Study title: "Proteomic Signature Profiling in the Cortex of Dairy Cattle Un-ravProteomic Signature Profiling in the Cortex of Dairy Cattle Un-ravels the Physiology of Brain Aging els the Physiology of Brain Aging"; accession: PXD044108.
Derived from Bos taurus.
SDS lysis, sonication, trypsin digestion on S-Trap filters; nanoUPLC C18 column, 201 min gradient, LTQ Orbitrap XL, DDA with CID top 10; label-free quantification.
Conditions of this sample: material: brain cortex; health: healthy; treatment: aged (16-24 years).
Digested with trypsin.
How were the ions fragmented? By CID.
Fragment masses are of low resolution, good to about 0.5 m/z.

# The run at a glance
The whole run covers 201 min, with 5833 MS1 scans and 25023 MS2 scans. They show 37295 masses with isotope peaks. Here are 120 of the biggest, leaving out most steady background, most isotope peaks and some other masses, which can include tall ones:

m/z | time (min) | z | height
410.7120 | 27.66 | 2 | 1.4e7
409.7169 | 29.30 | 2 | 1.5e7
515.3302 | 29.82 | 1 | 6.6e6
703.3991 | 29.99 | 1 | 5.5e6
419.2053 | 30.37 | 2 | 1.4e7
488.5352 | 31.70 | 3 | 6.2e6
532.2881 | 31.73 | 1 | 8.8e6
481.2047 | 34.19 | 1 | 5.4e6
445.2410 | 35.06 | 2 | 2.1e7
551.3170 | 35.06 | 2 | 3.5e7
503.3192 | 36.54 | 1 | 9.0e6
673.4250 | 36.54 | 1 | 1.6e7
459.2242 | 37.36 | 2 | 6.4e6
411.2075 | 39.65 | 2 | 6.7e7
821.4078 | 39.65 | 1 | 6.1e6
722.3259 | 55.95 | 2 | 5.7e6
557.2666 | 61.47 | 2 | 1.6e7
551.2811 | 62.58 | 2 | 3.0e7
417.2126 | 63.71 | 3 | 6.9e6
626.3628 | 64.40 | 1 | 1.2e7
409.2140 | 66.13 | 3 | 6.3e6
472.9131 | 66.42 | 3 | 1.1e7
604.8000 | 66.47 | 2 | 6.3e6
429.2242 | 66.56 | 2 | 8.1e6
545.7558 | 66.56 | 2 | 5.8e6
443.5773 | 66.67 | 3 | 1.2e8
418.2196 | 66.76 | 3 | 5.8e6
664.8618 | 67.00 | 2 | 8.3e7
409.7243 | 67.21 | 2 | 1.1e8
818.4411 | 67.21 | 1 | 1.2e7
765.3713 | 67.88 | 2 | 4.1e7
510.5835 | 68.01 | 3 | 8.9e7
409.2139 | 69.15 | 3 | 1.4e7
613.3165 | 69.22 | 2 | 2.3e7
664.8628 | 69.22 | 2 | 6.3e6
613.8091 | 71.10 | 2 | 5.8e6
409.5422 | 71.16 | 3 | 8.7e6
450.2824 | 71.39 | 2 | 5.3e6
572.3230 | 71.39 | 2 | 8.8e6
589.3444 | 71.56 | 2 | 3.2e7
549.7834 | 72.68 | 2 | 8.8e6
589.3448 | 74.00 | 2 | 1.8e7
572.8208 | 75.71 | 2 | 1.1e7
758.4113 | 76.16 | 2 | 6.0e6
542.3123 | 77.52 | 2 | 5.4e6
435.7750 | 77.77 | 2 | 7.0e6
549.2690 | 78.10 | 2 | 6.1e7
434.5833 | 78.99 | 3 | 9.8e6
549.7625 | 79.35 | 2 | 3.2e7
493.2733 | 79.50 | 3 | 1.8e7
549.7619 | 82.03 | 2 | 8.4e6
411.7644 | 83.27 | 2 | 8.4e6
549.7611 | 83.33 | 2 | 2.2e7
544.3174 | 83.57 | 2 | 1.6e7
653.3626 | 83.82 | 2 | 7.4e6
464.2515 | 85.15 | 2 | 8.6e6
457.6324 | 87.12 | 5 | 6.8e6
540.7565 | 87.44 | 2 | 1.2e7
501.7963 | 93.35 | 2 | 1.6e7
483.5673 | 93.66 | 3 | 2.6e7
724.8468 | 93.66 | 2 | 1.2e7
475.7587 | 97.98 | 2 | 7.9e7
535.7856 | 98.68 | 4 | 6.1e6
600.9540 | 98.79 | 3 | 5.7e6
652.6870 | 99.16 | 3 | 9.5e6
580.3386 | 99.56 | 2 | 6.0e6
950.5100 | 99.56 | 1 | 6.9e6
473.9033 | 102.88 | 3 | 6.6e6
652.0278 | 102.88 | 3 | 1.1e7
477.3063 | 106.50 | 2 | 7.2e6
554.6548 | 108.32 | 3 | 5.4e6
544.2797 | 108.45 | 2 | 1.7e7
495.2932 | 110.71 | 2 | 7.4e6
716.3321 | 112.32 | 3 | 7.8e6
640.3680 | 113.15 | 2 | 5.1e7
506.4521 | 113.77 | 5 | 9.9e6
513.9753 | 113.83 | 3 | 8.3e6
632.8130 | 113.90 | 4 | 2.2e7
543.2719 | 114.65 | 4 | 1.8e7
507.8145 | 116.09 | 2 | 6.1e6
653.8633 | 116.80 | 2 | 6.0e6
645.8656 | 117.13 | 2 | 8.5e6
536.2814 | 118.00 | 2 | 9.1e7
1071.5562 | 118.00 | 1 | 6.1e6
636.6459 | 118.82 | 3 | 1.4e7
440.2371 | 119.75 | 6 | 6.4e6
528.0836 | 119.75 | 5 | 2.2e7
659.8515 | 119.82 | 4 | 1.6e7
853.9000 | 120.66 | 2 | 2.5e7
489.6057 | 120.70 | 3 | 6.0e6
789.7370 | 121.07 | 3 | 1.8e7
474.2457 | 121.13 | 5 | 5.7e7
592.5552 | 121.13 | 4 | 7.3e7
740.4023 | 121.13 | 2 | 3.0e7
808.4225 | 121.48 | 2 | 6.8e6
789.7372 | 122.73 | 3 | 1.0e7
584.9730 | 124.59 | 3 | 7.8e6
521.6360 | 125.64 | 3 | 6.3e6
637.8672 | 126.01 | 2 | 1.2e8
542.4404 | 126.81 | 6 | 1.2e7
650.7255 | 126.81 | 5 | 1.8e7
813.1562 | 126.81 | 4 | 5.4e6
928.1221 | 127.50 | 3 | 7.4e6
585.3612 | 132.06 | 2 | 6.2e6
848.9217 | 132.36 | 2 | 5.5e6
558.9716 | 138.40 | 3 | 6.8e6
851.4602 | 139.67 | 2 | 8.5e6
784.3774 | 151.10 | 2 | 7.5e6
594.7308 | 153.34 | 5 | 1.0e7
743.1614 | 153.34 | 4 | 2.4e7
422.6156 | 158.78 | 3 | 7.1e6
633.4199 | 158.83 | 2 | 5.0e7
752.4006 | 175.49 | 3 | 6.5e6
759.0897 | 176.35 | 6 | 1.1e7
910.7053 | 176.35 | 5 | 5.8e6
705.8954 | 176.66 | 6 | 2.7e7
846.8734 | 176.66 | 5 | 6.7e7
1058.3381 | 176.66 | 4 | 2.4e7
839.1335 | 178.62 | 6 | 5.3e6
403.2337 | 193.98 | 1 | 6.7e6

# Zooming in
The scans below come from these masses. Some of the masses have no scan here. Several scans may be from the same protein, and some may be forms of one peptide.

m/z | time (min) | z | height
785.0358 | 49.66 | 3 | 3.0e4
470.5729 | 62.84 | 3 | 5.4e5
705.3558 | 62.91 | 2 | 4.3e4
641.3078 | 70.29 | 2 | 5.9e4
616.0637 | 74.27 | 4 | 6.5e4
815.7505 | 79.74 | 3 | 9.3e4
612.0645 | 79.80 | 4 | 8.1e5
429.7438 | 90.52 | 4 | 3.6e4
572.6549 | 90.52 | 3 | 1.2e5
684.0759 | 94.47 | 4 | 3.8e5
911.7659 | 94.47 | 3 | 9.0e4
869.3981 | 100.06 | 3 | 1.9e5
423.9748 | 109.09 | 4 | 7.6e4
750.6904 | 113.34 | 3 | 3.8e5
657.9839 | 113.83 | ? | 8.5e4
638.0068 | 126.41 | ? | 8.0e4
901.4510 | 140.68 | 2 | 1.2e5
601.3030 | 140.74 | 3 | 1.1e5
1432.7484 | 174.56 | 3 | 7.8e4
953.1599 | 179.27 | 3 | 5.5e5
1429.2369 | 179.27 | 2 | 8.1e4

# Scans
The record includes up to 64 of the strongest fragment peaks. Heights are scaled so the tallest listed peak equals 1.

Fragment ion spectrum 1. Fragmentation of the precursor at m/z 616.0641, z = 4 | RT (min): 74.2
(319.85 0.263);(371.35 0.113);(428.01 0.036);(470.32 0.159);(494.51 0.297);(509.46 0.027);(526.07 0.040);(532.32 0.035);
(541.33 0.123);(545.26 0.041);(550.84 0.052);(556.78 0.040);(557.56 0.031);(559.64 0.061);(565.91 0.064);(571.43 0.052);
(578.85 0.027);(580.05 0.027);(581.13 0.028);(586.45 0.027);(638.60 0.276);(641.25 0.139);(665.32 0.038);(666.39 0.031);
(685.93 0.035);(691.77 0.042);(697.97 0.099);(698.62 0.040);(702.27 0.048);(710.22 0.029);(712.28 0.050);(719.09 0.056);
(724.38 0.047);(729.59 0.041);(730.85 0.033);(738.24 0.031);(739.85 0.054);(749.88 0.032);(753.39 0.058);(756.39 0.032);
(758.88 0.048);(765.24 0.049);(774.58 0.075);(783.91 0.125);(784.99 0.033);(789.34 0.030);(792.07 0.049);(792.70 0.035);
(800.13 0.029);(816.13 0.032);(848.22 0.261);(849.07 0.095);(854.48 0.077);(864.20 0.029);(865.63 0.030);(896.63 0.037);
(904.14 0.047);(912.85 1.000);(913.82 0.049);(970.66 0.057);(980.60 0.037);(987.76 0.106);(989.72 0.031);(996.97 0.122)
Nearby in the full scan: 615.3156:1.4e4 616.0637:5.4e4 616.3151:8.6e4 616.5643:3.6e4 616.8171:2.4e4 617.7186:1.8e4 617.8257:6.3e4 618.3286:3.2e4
Best candidate: LKEPM[+15.9949]EPEPKPEGSEEPAVPVR
Certainty: 98%
Source protein: Anion exchange protein (SLC4A1, Q9XSW5)
Identified fragments:
319.85 y6++
371.35 y3 or b3
470.32 y4
541.33 y5 or y15+++
638.60 y6
641.25 b17+++
848.22 b15++
896.63 y8
912.85 b16++
970.66 b8
987.76 b18-H2O++

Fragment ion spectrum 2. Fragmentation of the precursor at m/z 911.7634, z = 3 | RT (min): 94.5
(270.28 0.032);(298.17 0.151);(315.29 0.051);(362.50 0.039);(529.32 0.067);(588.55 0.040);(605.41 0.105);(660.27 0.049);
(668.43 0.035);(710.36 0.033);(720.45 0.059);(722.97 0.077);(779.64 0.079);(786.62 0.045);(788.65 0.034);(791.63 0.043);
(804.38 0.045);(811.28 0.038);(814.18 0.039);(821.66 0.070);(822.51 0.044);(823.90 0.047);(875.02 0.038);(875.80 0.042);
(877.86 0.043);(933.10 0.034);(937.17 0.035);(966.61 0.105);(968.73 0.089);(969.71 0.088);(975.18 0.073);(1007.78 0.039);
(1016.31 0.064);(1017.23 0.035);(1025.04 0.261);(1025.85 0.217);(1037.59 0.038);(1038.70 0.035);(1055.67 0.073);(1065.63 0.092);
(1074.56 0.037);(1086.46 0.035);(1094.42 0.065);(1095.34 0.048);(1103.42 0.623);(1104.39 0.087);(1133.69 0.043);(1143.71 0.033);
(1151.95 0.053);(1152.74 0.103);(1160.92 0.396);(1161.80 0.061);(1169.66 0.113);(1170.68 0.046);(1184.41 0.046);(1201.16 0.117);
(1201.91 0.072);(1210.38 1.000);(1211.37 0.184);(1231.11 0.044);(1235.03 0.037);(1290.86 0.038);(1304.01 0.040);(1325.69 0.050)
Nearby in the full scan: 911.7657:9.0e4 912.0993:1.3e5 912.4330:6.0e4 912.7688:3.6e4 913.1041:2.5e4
Best candidate: WKVDGVTQSSSNFQNSFTDQDSKK
Certainty: 99%
Source protein: IGK protein (IGK, B0JYP6)
Identified fragments:
298.17 b2-NH3
315.29 b2
362.50 y3
529.32 b4
605.41 y5
668.43 b6-NH3
720.45 y6
722.97 y12++
786.62 b7
821.66 y7
822.51 y7 M+1
968.73 y8
1007.78 b18++
1025.04 y18++
1037.59 y9-H2O
1055.67 y9
1074.56 y19++
1103.42 y20++
1152.74 y10-NH3
1160.92 y21++
1169.66 y10
1170.68 y10 M+1
1201.16 y22-H2O++
1210.38 y22++

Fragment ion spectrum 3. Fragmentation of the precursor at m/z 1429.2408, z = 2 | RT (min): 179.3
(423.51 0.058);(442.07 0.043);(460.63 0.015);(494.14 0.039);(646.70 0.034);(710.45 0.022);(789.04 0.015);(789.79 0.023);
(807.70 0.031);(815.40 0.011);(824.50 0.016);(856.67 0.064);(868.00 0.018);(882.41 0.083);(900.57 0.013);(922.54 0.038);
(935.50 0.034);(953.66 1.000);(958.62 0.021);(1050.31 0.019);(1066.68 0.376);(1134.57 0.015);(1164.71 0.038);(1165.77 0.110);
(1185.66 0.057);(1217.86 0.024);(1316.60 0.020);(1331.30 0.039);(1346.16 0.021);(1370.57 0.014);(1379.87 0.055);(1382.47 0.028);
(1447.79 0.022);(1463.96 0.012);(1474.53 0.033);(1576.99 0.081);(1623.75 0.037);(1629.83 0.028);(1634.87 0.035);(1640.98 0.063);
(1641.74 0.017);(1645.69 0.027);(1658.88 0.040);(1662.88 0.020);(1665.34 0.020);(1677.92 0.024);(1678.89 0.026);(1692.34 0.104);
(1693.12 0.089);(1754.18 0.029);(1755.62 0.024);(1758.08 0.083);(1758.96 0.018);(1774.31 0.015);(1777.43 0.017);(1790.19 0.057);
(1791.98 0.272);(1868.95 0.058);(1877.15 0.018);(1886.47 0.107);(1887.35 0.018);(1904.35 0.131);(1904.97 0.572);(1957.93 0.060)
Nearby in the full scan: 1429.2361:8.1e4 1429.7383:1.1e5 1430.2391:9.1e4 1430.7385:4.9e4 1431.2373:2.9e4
Best candidate: ETLVQSLEGFLDC[+57.0215]SLVLPPLDAPSEK
Certainty: 90%
Source protein: Anion exchange protein (SLC4A1, Q9XSW5)
Identified fragments:
856.67 y8
882.41 b8-H2O
900.57 b8
935.50 y9-H2O
953.66 y9
1066.68 y10
1165.77 y11
1217.86 b11
1623.75 y15-NH3
1640.98 y15
1754.18 y16
1791.98 b16
1904.97 b17
1957.93 y18

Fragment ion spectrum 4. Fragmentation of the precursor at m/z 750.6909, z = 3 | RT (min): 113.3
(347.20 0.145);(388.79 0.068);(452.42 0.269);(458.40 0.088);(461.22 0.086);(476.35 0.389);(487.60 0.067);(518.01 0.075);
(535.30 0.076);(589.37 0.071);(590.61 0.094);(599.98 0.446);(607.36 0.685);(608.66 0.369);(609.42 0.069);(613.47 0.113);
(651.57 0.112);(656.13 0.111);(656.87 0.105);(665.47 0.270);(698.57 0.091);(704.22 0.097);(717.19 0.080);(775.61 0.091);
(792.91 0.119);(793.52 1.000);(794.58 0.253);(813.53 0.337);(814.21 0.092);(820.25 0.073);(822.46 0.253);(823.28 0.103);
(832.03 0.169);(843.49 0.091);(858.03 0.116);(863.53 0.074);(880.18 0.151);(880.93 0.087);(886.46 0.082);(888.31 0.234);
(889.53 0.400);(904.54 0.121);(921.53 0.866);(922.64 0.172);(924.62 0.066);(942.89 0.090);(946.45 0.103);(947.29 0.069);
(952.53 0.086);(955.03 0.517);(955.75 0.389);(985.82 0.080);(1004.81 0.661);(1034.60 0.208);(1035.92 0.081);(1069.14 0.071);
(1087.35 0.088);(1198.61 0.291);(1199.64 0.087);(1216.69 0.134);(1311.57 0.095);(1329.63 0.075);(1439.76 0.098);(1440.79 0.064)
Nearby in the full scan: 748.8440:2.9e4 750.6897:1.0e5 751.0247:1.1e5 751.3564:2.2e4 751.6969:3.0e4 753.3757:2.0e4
Best candidate: ELVMDEKNQEIQWMETAR
Certainty: 99%
Source protein: Anion exchange protein (SLC4A1, Q9XSW5)
Identified fragments:
347.20 y3
458.40 y4-H2O
461.22 y7++
476.35 y4
518.01 y8++
535.30 b9-H2O++
589.37 y5-H2O
599.98 b10-H2O++
607.36 y5
608.66 b10++
665.47 b11++
793.52 y6
794.58 y6 M+1
813.53 b13-H2O++
822.46 b13++
832.03 y13++
888.31 b14++
889.53 y14++
904.54 y7-NH3
921.53 y7
922.64 y7 M+1
952.53 b15++
955.03 y15++
1004.81 y16++
1034.60 y8
1198.61 b10-H2O
1199.64 b10-H2O M+1
1216.69 b10
1329.63 b11
1439.76 b12-H2O

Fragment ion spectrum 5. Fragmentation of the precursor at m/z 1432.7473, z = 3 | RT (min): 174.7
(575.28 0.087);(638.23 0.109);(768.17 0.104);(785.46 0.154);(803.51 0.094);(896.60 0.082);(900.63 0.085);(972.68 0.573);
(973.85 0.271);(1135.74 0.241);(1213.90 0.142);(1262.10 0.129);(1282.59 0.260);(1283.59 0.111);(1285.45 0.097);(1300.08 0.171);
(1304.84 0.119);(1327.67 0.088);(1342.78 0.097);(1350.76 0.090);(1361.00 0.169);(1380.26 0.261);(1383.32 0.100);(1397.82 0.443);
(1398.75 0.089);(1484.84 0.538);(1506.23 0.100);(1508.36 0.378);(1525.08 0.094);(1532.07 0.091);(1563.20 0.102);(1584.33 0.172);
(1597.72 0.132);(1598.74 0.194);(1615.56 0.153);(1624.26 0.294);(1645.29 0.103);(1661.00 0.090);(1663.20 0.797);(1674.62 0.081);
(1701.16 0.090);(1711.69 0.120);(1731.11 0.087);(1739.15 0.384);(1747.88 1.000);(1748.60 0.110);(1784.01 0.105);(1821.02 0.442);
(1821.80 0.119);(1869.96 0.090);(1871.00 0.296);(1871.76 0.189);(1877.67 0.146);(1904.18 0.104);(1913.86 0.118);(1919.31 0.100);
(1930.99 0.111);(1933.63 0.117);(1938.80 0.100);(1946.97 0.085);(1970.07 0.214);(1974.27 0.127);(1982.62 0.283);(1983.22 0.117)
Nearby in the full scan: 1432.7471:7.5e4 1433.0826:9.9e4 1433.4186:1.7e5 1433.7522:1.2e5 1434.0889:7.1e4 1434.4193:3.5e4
Best candidate: VFAECNDESFWFRSVPLAATSM[+15.9949]LITQGLISKGILSSHPK
Certainty: 35%
Competing matches: VFAECNDESFWFRSVP[+15.9949]LAATSMLITQGLISKGILSSHPK (prob. 15%); another sequence or form (prob. 50%)
Source protein: OCIA domain-containing protein 1 (Ociad1, Q5E948), if the peptide is right
Identified fragments (best match):
896.60 y17++
1350.76 y37+++
1484.84 y28++
1661.00 y16-H2O

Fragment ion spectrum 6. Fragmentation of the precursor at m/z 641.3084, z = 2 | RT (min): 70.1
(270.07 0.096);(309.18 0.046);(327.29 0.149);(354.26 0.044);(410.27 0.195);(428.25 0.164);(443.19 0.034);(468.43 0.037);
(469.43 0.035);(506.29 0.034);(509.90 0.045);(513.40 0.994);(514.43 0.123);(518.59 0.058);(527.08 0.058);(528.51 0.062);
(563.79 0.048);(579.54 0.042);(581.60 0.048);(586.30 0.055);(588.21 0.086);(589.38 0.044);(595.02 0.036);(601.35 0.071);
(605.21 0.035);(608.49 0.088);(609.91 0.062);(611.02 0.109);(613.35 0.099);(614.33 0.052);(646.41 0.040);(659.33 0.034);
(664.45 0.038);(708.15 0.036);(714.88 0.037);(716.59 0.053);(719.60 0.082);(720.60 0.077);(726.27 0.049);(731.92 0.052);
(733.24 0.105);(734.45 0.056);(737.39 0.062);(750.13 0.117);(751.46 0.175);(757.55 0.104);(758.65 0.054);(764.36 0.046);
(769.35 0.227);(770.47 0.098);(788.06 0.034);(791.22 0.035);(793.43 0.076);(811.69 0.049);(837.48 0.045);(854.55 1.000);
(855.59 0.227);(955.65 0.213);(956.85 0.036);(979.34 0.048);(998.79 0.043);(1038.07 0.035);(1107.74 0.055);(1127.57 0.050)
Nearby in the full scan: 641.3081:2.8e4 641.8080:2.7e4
Best candidate: GPGDTPEDPLQR
Certainty: 99%
Source protein: Anion exchange protein (SLC4A1, Q9XSW5)
Identified fragments:
309.18 b4-H2O
327.29 b4
410.27 b5-H2O
428.25 b5
513.40 y4
514.43 y4 M+1
751.46 b8-H2O
757.55 y6
758.65 y6 M+1
769.35 b8
770.47 b8 M+1
837.48 y7-NH3
854.55 y7
855.59 y7 M+1
955.65 y8
1107.74 b11
1127.57 y10

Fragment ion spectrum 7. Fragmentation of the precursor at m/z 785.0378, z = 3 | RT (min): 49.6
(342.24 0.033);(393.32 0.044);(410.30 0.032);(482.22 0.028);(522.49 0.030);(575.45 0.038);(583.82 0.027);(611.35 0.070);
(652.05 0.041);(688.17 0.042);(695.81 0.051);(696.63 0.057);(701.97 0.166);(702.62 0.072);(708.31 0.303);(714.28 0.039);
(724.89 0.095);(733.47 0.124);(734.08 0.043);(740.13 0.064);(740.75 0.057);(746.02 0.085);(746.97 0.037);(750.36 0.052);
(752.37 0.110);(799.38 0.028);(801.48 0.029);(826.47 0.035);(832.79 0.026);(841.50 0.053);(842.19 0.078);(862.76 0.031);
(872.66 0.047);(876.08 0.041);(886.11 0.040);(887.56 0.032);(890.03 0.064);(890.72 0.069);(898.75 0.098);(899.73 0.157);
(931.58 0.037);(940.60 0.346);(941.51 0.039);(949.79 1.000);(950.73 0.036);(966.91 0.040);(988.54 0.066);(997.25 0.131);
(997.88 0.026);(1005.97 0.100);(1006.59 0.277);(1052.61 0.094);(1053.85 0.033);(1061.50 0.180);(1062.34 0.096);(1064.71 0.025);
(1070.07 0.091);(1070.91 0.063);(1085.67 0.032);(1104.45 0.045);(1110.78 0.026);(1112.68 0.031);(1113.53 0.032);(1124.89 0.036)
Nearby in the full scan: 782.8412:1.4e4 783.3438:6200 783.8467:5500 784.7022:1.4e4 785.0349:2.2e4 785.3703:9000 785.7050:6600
Best candidate: VNQLTDTDYHTTSQHPETHK at M+1
Certainty: 98%
Source protein: Anion exchange protein (SLC4A1, Q9XSW5)
Identified fragments:
342.24 b3
611.35 y5
652.05 y11++
733.47 y12++
746.02 y19-H2O+++ or y19-NH3+++
841.50 y14++
898.75 y15++
940.60 y16-H2O++
949.79 y16++
1005.97 y17++
1070.07 y18++

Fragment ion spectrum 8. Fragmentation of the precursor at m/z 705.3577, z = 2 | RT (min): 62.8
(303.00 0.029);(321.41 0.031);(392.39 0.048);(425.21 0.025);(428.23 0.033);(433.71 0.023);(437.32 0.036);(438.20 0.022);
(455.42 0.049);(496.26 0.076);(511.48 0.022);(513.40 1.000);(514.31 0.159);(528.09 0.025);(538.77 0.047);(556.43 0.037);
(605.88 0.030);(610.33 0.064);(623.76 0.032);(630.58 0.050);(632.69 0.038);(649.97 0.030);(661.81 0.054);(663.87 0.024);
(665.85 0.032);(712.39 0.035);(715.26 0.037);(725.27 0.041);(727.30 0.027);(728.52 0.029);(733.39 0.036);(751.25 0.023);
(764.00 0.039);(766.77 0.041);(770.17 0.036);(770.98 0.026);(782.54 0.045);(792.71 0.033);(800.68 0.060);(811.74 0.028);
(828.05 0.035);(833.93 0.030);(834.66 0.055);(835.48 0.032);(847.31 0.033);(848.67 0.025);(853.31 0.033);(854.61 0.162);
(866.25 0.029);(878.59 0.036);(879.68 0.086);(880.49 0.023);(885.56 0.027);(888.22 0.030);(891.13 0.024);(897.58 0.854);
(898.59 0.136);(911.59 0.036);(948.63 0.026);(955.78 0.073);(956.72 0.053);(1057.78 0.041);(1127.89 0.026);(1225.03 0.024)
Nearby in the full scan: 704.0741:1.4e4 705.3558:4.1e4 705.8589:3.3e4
Compared with scan 6, the neutral mass is about 128.10 Da heavier. The peaks in common include scan 6's y4 and y7. Moved by the same mass: scan 6's b4 to 455.42 (b5 here), b5 to 556.43 (b6 here), b8 to 897.58 (b9 here).
Best candidate: KGPGDTPEDPLQR
Certainty: 99%
Source protein: Anion exchange protein (SLC4A1, Q9XSW5)
Identified fragments:
437.32 b5-H2O
455.42 b5
513.40 y4
514.31 y4 M+1
556.43 b6
782.54 b8
854.61 y7
879.68 b9-H2O
897.58 b9
898.59 b9 M+1

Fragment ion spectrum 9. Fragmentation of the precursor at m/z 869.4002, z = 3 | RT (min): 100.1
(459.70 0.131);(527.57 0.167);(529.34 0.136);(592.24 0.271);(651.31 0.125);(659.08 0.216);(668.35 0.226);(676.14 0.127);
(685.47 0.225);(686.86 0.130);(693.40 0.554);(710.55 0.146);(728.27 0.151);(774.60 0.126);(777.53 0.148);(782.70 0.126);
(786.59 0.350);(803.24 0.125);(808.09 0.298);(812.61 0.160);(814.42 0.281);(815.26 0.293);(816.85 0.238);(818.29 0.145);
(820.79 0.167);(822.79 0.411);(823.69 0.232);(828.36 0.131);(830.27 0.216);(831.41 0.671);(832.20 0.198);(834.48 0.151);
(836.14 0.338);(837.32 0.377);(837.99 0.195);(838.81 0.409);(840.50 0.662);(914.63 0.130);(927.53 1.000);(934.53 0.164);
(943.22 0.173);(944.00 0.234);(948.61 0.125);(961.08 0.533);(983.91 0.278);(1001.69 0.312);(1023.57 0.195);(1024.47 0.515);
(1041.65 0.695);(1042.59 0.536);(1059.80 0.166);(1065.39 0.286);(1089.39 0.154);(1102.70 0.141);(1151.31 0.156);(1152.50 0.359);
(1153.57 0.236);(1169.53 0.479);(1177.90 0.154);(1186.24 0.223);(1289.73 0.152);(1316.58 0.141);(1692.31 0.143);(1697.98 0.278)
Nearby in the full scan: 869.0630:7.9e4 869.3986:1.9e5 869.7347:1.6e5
Best candidate: WKVDGVTQSSSNFQNSFTDQDSK at M+1
Certainty: 85%
Competing matches: another sequence or form (prob. 15%)
Source protein: IGK protein (IGK, B0JYP6)
Identified fragments:
529.34 b4
592.24 y5
659.08 y11++
668.35 b6-NH3
685.47 b6
693.40 y6
786.59 b7
803.24 y14++
840.50 y7
914.63 b8
927.53 y8
961.08 y17++
1001.69 b9
1023.57 y9-H2O
1041.65 y9
1042.59 y9 M+1
1065.39 b19++
1169.53 y10
1289.73 b12
1316.58 y11

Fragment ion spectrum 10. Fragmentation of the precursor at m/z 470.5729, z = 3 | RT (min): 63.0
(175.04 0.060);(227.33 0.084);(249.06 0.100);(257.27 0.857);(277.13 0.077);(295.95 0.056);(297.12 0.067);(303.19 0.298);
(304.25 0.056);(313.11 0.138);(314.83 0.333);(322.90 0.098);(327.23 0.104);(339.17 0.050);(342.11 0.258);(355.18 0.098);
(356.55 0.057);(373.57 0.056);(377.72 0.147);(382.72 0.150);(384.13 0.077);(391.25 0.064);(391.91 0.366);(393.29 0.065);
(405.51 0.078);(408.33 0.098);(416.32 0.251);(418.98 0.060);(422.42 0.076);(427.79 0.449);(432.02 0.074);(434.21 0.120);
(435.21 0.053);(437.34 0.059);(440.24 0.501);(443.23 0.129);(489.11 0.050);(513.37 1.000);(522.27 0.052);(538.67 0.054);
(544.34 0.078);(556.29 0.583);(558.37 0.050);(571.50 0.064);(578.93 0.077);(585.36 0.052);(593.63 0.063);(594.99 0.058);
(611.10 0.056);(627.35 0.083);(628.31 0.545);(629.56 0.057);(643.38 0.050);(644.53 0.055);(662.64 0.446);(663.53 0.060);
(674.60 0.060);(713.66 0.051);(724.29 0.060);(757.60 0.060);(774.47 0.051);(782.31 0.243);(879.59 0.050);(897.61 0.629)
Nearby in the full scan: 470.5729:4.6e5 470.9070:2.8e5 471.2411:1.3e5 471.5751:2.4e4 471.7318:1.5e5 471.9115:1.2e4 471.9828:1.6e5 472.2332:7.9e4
Same neutral mass as scan 8, at another charge and at about the same time. Recurring here: scan 8's b6, b8 and y4.
Best candidate: KGPGDTPEDPLQR
Certainty: 99%
Source protein: Anion exchange protein (SLC4A1, Q9XSW5)
Identified fragments:
175.04 y1
257.27 y4++
303.19 y2
314.83 y5++
327.23 b7++
382.72 b8-H2O++
391.91 b8++
416.32 y3
427.79 y7++
440.24 b9-H2O++
513.37 y4
556.29 b6
628.31 y5
782.31 b8

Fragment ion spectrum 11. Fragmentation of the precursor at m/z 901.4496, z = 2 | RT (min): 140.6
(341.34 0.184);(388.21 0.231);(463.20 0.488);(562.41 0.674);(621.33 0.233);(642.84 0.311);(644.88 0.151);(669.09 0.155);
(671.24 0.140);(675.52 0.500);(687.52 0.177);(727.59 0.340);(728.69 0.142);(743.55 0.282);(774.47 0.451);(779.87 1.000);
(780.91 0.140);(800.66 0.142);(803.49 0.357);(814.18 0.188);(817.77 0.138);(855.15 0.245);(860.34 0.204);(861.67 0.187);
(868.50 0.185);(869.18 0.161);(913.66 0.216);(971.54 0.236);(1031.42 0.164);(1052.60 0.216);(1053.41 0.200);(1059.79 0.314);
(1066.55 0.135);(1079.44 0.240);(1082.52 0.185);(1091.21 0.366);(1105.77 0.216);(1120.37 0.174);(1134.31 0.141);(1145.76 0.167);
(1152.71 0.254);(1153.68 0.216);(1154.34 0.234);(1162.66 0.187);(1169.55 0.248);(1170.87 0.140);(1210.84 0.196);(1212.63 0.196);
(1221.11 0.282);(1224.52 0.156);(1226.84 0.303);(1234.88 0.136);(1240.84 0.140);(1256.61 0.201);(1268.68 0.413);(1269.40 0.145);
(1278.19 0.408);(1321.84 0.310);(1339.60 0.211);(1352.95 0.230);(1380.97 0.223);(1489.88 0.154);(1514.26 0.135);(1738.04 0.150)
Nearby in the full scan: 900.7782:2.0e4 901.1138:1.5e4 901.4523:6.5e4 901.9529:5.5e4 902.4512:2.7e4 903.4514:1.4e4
Best candidate: SPQDWEATLVLVGC[+57.0215]AR
Certainty: 98%
Source protein: Anion exchange protein (SLC4A1, Q9XSW5)
Identified fragments:
388.21 y3-H2O
463.20 y4
562.41 y5
675.52 y6
743.55 b6
774.47 y7
1059.79 y10
1240.84 b11
1321.84 b12-H2O
1489.88 y13

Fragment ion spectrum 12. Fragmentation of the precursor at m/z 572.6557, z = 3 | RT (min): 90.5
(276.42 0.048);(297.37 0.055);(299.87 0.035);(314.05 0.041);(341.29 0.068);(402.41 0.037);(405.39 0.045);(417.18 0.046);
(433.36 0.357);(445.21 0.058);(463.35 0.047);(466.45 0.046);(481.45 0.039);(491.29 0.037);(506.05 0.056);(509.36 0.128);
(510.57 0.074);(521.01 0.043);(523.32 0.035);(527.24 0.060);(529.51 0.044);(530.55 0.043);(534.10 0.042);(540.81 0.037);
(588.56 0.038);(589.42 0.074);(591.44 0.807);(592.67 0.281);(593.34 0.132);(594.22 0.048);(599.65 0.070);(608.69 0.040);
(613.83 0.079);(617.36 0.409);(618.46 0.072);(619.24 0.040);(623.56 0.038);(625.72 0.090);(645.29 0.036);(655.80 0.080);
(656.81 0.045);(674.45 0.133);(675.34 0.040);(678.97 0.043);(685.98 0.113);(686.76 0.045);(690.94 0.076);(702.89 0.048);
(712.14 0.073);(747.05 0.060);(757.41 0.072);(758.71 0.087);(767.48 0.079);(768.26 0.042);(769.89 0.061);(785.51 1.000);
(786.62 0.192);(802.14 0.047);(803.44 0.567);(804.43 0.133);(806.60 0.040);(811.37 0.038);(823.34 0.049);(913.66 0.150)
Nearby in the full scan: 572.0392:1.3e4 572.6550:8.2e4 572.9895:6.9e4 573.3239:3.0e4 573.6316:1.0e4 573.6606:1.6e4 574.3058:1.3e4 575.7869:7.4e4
Best candidate: RYLPSPAKPDPSIFK
Certainty: 99%
Source protein: Anion exchange protein (SLC4A1, Q9XSW5)
Identified fragments:
433.36 b3
591.44 y5
617.36 b5
618.46 b5 M+1
785.51 b7 or b14++
803.44 y7
804.43 y7 M+1
913.66 b8

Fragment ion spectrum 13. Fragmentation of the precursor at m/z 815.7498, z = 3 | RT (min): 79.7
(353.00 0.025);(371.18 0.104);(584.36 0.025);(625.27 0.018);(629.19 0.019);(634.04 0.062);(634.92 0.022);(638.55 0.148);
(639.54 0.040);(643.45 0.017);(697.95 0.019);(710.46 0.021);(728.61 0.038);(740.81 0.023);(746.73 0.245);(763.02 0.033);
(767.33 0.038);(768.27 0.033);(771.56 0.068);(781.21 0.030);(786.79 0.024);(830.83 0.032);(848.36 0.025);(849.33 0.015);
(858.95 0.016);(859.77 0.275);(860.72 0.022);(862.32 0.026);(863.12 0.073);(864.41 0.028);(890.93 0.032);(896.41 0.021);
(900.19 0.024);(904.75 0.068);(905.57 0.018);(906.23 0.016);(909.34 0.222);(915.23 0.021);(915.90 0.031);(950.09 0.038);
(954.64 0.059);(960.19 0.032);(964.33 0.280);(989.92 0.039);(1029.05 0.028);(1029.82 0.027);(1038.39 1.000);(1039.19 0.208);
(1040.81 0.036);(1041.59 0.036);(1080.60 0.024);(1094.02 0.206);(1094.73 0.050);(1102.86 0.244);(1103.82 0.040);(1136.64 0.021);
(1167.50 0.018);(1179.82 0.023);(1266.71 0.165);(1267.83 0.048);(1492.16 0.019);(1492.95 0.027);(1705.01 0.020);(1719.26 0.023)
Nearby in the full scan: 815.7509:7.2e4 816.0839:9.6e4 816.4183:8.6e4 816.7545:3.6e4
Compared with scan 1, this peptide measures about 16.00 Da lighter. Recurring here: scan 1's y6 and y8. Shifted by that mass, divided by the ion's charge: that scan's b8 to 954.64, b16++ to 904.75.
Best candidate: LKEPMEPEPKPEGSEEPAVPVR
Certainty: 99%
Source protein: Anion exchange protein (SLC4A1, Q9XSW5)
Identified fragments:
371.18 y3 or b3
634.04 y12++
638.55 y6
639.54 y6 M+1
710.46 b6-H2O
728.61 b6
746.73 y14++
859.77 y16++
896.41 y8
904.75 b16++
954.64 b8
1038.39 y19++ or b19++
1094.02 y20-H2O++ or y20-NH3++
1102.86 y20++
1179.82 b10
1266.71 y12
1267.83 y12 M+1

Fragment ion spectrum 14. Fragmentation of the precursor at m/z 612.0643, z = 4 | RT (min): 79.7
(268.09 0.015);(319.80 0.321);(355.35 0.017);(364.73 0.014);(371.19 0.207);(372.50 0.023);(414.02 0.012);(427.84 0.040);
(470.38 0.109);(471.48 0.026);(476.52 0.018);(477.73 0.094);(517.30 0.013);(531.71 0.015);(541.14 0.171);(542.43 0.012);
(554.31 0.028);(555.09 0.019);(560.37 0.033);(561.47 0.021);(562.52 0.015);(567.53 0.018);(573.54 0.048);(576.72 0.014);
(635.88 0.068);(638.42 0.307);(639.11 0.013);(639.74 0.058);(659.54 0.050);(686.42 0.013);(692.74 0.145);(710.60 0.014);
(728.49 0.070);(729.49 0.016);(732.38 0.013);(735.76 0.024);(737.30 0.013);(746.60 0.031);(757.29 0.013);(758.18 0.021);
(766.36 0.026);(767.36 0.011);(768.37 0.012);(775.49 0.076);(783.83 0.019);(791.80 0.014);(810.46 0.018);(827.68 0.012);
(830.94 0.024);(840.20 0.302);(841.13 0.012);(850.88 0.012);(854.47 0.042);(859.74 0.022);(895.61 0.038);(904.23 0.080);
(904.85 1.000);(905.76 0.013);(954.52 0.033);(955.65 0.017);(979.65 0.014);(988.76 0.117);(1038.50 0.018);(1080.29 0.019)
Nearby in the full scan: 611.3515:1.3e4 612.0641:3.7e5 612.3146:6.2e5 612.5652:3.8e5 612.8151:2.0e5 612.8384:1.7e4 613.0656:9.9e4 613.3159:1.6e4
Same neutral mass as scan 13, at another charge and at about the same time. The peaks in common include that scan's b6, b8, b16++, y6, y14++ and y16++.
Best candidate: LKEPMEPEPKPEGSEEPAVPVR
Certainty: 99%
Source protein: Anion exchange protein (SLC4A1, Q9XSW5)
Identified fragments:
319.80 y6++
371.19 y3 or b3
470.38 y4
471.48 y4 M+1
477.73 b8++
541.14 y15+++ or y5
573.54 y16+++
638.42 y6
692.74 y19+++ or b19+++
728.49 b6
729.49 b6 M+1
746.60 y14++
766.36 b14-H2O++
775.49 b14++
830.94 b15-H2O++
840.20 b15++
859.74 y16++
895.61 b16-H2O++
904.85 b16++
954.52 b8
955.65 b8 M+1
988.76 b18++

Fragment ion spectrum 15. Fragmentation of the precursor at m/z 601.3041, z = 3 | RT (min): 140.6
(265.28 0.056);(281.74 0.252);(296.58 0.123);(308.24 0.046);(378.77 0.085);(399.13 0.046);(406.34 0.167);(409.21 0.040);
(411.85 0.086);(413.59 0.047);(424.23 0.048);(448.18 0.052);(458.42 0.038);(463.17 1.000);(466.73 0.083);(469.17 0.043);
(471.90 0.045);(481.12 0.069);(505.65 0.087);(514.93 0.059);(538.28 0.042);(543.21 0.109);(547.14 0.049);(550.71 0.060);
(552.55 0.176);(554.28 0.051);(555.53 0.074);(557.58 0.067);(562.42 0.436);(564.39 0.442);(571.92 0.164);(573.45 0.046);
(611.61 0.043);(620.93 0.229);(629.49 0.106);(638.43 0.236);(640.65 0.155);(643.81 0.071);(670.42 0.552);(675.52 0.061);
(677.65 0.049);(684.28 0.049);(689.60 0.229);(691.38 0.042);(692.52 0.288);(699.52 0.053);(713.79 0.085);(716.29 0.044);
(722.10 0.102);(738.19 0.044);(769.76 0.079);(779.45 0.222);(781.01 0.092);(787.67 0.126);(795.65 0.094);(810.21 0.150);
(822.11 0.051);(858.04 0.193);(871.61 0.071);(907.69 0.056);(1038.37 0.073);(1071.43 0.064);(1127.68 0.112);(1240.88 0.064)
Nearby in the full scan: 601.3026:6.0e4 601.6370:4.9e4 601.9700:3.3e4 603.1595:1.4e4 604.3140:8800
Same neutral mass as scan 11, in a different charge state and at about the same time. The peaks in common include scan 11's b11, y4, y5 and y6.
Best candidate: SPQDWEATLVLVGC[+57.0215]AR
Certainty: 90%
Source protein: Anion exchange protein (SLC4A1, Q9XSW5)
Identified fragments:
281.74 y5++
406.34 y3
458.42 b8++
463.17 y4
514.93 b9++
555.53 b10-H2O++
562.42 y5
564.39 b10++
620.93 b11++
670.42 b12++
675.52 y6
858.04 y15++
1127.68 b10
1240.88 b11

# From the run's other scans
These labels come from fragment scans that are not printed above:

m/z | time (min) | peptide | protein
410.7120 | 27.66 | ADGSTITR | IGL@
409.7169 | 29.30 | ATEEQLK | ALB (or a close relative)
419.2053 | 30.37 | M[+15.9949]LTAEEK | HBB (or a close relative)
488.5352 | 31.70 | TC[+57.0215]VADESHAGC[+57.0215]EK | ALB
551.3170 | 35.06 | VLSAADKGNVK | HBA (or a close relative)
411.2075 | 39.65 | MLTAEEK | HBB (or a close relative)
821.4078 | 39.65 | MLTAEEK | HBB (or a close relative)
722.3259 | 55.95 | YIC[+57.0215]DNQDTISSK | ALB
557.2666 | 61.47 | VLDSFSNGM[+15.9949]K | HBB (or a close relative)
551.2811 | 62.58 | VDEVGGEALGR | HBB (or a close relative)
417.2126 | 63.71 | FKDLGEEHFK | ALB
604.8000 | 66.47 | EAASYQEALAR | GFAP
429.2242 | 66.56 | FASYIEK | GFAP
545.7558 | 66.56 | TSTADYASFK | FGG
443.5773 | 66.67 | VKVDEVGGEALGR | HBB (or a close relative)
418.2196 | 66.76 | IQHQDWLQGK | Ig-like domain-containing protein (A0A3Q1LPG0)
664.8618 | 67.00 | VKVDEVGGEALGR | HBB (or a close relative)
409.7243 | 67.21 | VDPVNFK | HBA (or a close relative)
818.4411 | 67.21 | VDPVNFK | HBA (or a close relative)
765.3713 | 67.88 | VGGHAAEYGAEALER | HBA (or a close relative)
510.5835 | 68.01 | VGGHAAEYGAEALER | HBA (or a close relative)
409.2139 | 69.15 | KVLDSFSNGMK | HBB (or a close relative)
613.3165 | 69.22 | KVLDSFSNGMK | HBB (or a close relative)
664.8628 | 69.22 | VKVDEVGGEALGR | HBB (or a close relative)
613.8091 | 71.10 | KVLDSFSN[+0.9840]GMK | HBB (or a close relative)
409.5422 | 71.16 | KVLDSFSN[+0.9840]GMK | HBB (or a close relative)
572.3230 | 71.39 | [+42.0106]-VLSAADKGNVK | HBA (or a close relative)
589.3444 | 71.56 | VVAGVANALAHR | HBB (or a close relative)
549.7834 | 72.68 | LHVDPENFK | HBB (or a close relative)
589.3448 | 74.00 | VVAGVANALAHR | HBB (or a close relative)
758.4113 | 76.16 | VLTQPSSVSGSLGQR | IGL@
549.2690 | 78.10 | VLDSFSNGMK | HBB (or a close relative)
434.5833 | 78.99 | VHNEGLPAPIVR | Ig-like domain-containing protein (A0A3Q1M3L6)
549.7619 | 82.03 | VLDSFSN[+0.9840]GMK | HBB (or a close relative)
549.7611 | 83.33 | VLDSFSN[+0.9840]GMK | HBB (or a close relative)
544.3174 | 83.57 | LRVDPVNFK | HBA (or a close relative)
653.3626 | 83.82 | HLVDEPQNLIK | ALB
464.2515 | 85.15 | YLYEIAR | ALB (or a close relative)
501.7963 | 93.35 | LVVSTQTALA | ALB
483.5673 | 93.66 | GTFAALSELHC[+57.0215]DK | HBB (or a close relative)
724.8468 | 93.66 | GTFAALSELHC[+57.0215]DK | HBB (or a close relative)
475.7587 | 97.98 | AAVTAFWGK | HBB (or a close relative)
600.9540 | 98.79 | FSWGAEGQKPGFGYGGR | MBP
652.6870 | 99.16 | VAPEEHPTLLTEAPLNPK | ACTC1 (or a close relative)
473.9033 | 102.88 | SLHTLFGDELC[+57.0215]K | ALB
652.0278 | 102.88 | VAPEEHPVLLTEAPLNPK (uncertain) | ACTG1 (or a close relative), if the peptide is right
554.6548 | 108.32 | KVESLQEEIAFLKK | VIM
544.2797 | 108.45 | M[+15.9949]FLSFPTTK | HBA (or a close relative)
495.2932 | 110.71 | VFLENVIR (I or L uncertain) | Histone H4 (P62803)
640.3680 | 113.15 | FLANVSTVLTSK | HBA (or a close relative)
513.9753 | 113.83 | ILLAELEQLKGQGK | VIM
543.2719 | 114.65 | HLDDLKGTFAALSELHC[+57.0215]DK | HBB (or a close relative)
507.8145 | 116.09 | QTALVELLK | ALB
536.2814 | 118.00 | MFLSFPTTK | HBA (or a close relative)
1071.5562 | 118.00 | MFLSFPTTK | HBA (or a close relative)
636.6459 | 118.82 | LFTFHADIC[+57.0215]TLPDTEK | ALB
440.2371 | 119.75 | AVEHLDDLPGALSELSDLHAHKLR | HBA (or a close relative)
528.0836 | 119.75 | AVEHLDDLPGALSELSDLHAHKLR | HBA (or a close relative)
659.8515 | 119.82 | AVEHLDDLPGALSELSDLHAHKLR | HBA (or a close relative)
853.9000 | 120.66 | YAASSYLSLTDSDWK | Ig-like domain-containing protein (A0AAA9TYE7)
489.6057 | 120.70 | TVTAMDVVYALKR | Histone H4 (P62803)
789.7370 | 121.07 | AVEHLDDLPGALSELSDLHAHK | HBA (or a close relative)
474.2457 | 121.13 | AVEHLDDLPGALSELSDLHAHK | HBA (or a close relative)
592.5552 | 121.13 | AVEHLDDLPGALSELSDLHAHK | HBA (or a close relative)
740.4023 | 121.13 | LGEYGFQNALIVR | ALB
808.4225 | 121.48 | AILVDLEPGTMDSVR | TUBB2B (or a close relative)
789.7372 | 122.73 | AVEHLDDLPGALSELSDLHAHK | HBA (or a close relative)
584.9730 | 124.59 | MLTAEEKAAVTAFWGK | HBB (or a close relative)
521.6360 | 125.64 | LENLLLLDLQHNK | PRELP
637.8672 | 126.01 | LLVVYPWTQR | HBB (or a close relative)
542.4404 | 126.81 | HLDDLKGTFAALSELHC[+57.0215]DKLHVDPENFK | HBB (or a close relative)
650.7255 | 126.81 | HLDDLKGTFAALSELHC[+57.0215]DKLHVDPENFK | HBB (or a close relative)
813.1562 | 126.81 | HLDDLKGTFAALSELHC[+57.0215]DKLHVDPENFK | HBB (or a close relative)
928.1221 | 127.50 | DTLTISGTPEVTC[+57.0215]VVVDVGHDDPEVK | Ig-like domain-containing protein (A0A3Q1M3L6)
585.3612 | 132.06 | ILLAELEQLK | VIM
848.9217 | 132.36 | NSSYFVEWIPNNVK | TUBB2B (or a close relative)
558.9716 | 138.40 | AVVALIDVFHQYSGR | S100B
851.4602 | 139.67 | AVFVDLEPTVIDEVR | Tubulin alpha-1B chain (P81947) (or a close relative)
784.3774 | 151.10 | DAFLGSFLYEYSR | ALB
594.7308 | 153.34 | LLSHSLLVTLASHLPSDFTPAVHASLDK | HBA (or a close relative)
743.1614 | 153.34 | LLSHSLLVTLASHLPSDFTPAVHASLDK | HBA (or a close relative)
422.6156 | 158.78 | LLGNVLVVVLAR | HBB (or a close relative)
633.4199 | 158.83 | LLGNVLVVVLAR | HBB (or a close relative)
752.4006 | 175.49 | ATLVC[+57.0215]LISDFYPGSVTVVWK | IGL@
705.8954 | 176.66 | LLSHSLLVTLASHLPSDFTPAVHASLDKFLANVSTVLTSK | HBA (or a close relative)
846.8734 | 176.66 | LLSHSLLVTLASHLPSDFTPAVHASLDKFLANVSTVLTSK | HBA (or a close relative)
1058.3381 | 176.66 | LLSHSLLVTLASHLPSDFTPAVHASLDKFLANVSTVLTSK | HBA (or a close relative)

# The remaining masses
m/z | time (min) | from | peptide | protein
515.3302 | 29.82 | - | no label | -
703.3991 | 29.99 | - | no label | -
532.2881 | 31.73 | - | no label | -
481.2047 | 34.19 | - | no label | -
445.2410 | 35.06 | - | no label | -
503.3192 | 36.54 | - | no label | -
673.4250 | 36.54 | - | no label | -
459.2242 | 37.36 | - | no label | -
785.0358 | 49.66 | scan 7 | VNQLTDTDYHTTSQHPETHK at M+1 | SLC4A1
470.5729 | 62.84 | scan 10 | KGPGDTPEDPLQR | SLC4A1
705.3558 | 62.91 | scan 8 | KGPGDTPEDPLQR | SLC4A1
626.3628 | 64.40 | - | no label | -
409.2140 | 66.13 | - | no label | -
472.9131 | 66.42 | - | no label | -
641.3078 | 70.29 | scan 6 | GPGDTPEDPLQR | SLC4A1
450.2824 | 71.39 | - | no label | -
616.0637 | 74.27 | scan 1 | LKEPM[+15.9949]EPEPKPEGSEEPAVPVR | SLC4A1
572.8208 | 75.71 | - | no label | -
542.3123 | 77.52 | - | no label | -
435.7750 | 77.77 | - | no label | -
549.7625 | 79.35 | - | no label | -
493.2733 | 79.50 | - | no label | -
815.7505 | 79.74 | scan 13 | LKEPMEPEPKPEGSEEPAVPVR | SLC4A1
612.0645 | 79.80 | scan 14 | LKEPMEPEPKPEGSEEPAVPVR | SLC4A1
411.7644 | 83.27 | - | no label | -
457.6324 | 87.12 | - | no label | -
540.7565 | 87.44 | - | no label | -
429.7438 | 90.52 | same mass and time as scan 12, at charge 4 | RYLPSPAKPDPSIFK | SLC4A1
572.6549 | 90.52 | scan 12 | RYLPSPAKPDPSIFK | SLC4A1
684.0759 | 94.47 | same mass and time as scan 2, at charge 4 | WKVDGVTQSSSNFQNSFTDQDSKK | IGK
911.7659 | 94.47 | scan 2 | WKVDGVTQSSSNFQNSFTDQDSKK | IGK
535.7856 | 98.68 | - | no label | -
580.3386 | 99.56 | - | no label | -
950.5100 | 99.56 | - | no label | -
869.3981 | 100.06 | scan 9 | WKVDGVTQSSSNFQNSFTDQDSK at M+1 | IGK
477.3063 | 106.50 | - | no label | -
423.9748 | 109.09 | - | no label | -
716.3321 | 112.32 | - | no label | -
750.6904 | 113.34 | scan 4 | ELVMDEKNQEIQWMETAR | SLC4A1
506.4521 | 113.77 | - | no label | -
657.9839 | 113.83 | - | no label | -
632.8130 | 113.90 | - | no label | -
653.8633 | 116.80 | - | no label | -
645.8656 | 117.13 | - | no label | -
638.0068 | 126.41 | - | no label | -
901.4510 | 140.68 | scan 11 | SPQDWEATLVLVGC[+57.0215]AR | SLC4A1
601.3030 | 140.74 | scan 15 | SPQDWEATLVLVGC[+57.0215]AR | SLC4A1
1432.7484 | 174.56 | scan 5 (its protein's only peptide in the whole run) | VFAECNDESFWFRSVPLAATSM[+15.9949]LITQGLISKGILSSHPK (only a guess) | Ociad1, if the peptide is right (rests on one peptide)
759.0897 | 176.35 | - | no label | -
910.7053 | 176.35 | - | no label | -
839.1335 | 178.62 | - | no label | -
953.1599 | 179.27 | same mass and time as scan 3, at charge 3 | ETLVQSLEGFLDC[+57.0215]SLVLPPLDAPSEK | SLC4A1
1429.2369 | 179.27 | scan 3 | ETLVQSLEGFLDC[+57.0215]SLVLPPLDAPSEK | SLC4A1
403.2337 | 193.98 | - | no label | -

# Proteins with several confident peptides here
- Scans 1, 3, 4, 6, 7, 8, 10, 11, 12, 13, 14 and 15: 8 peptides of Anion exchange protein (SLC4A1, Q9XSW5). These scans cover residues 47-66, 73-90, 229-244, 256-277, 319-344, 360-374 and 380-392 of its 930 residues.
- Scans 2 and 9: 2 peptides of IGK protein (IGK, B0JYP6). These scans cover residues 173-196 of its 240 residues.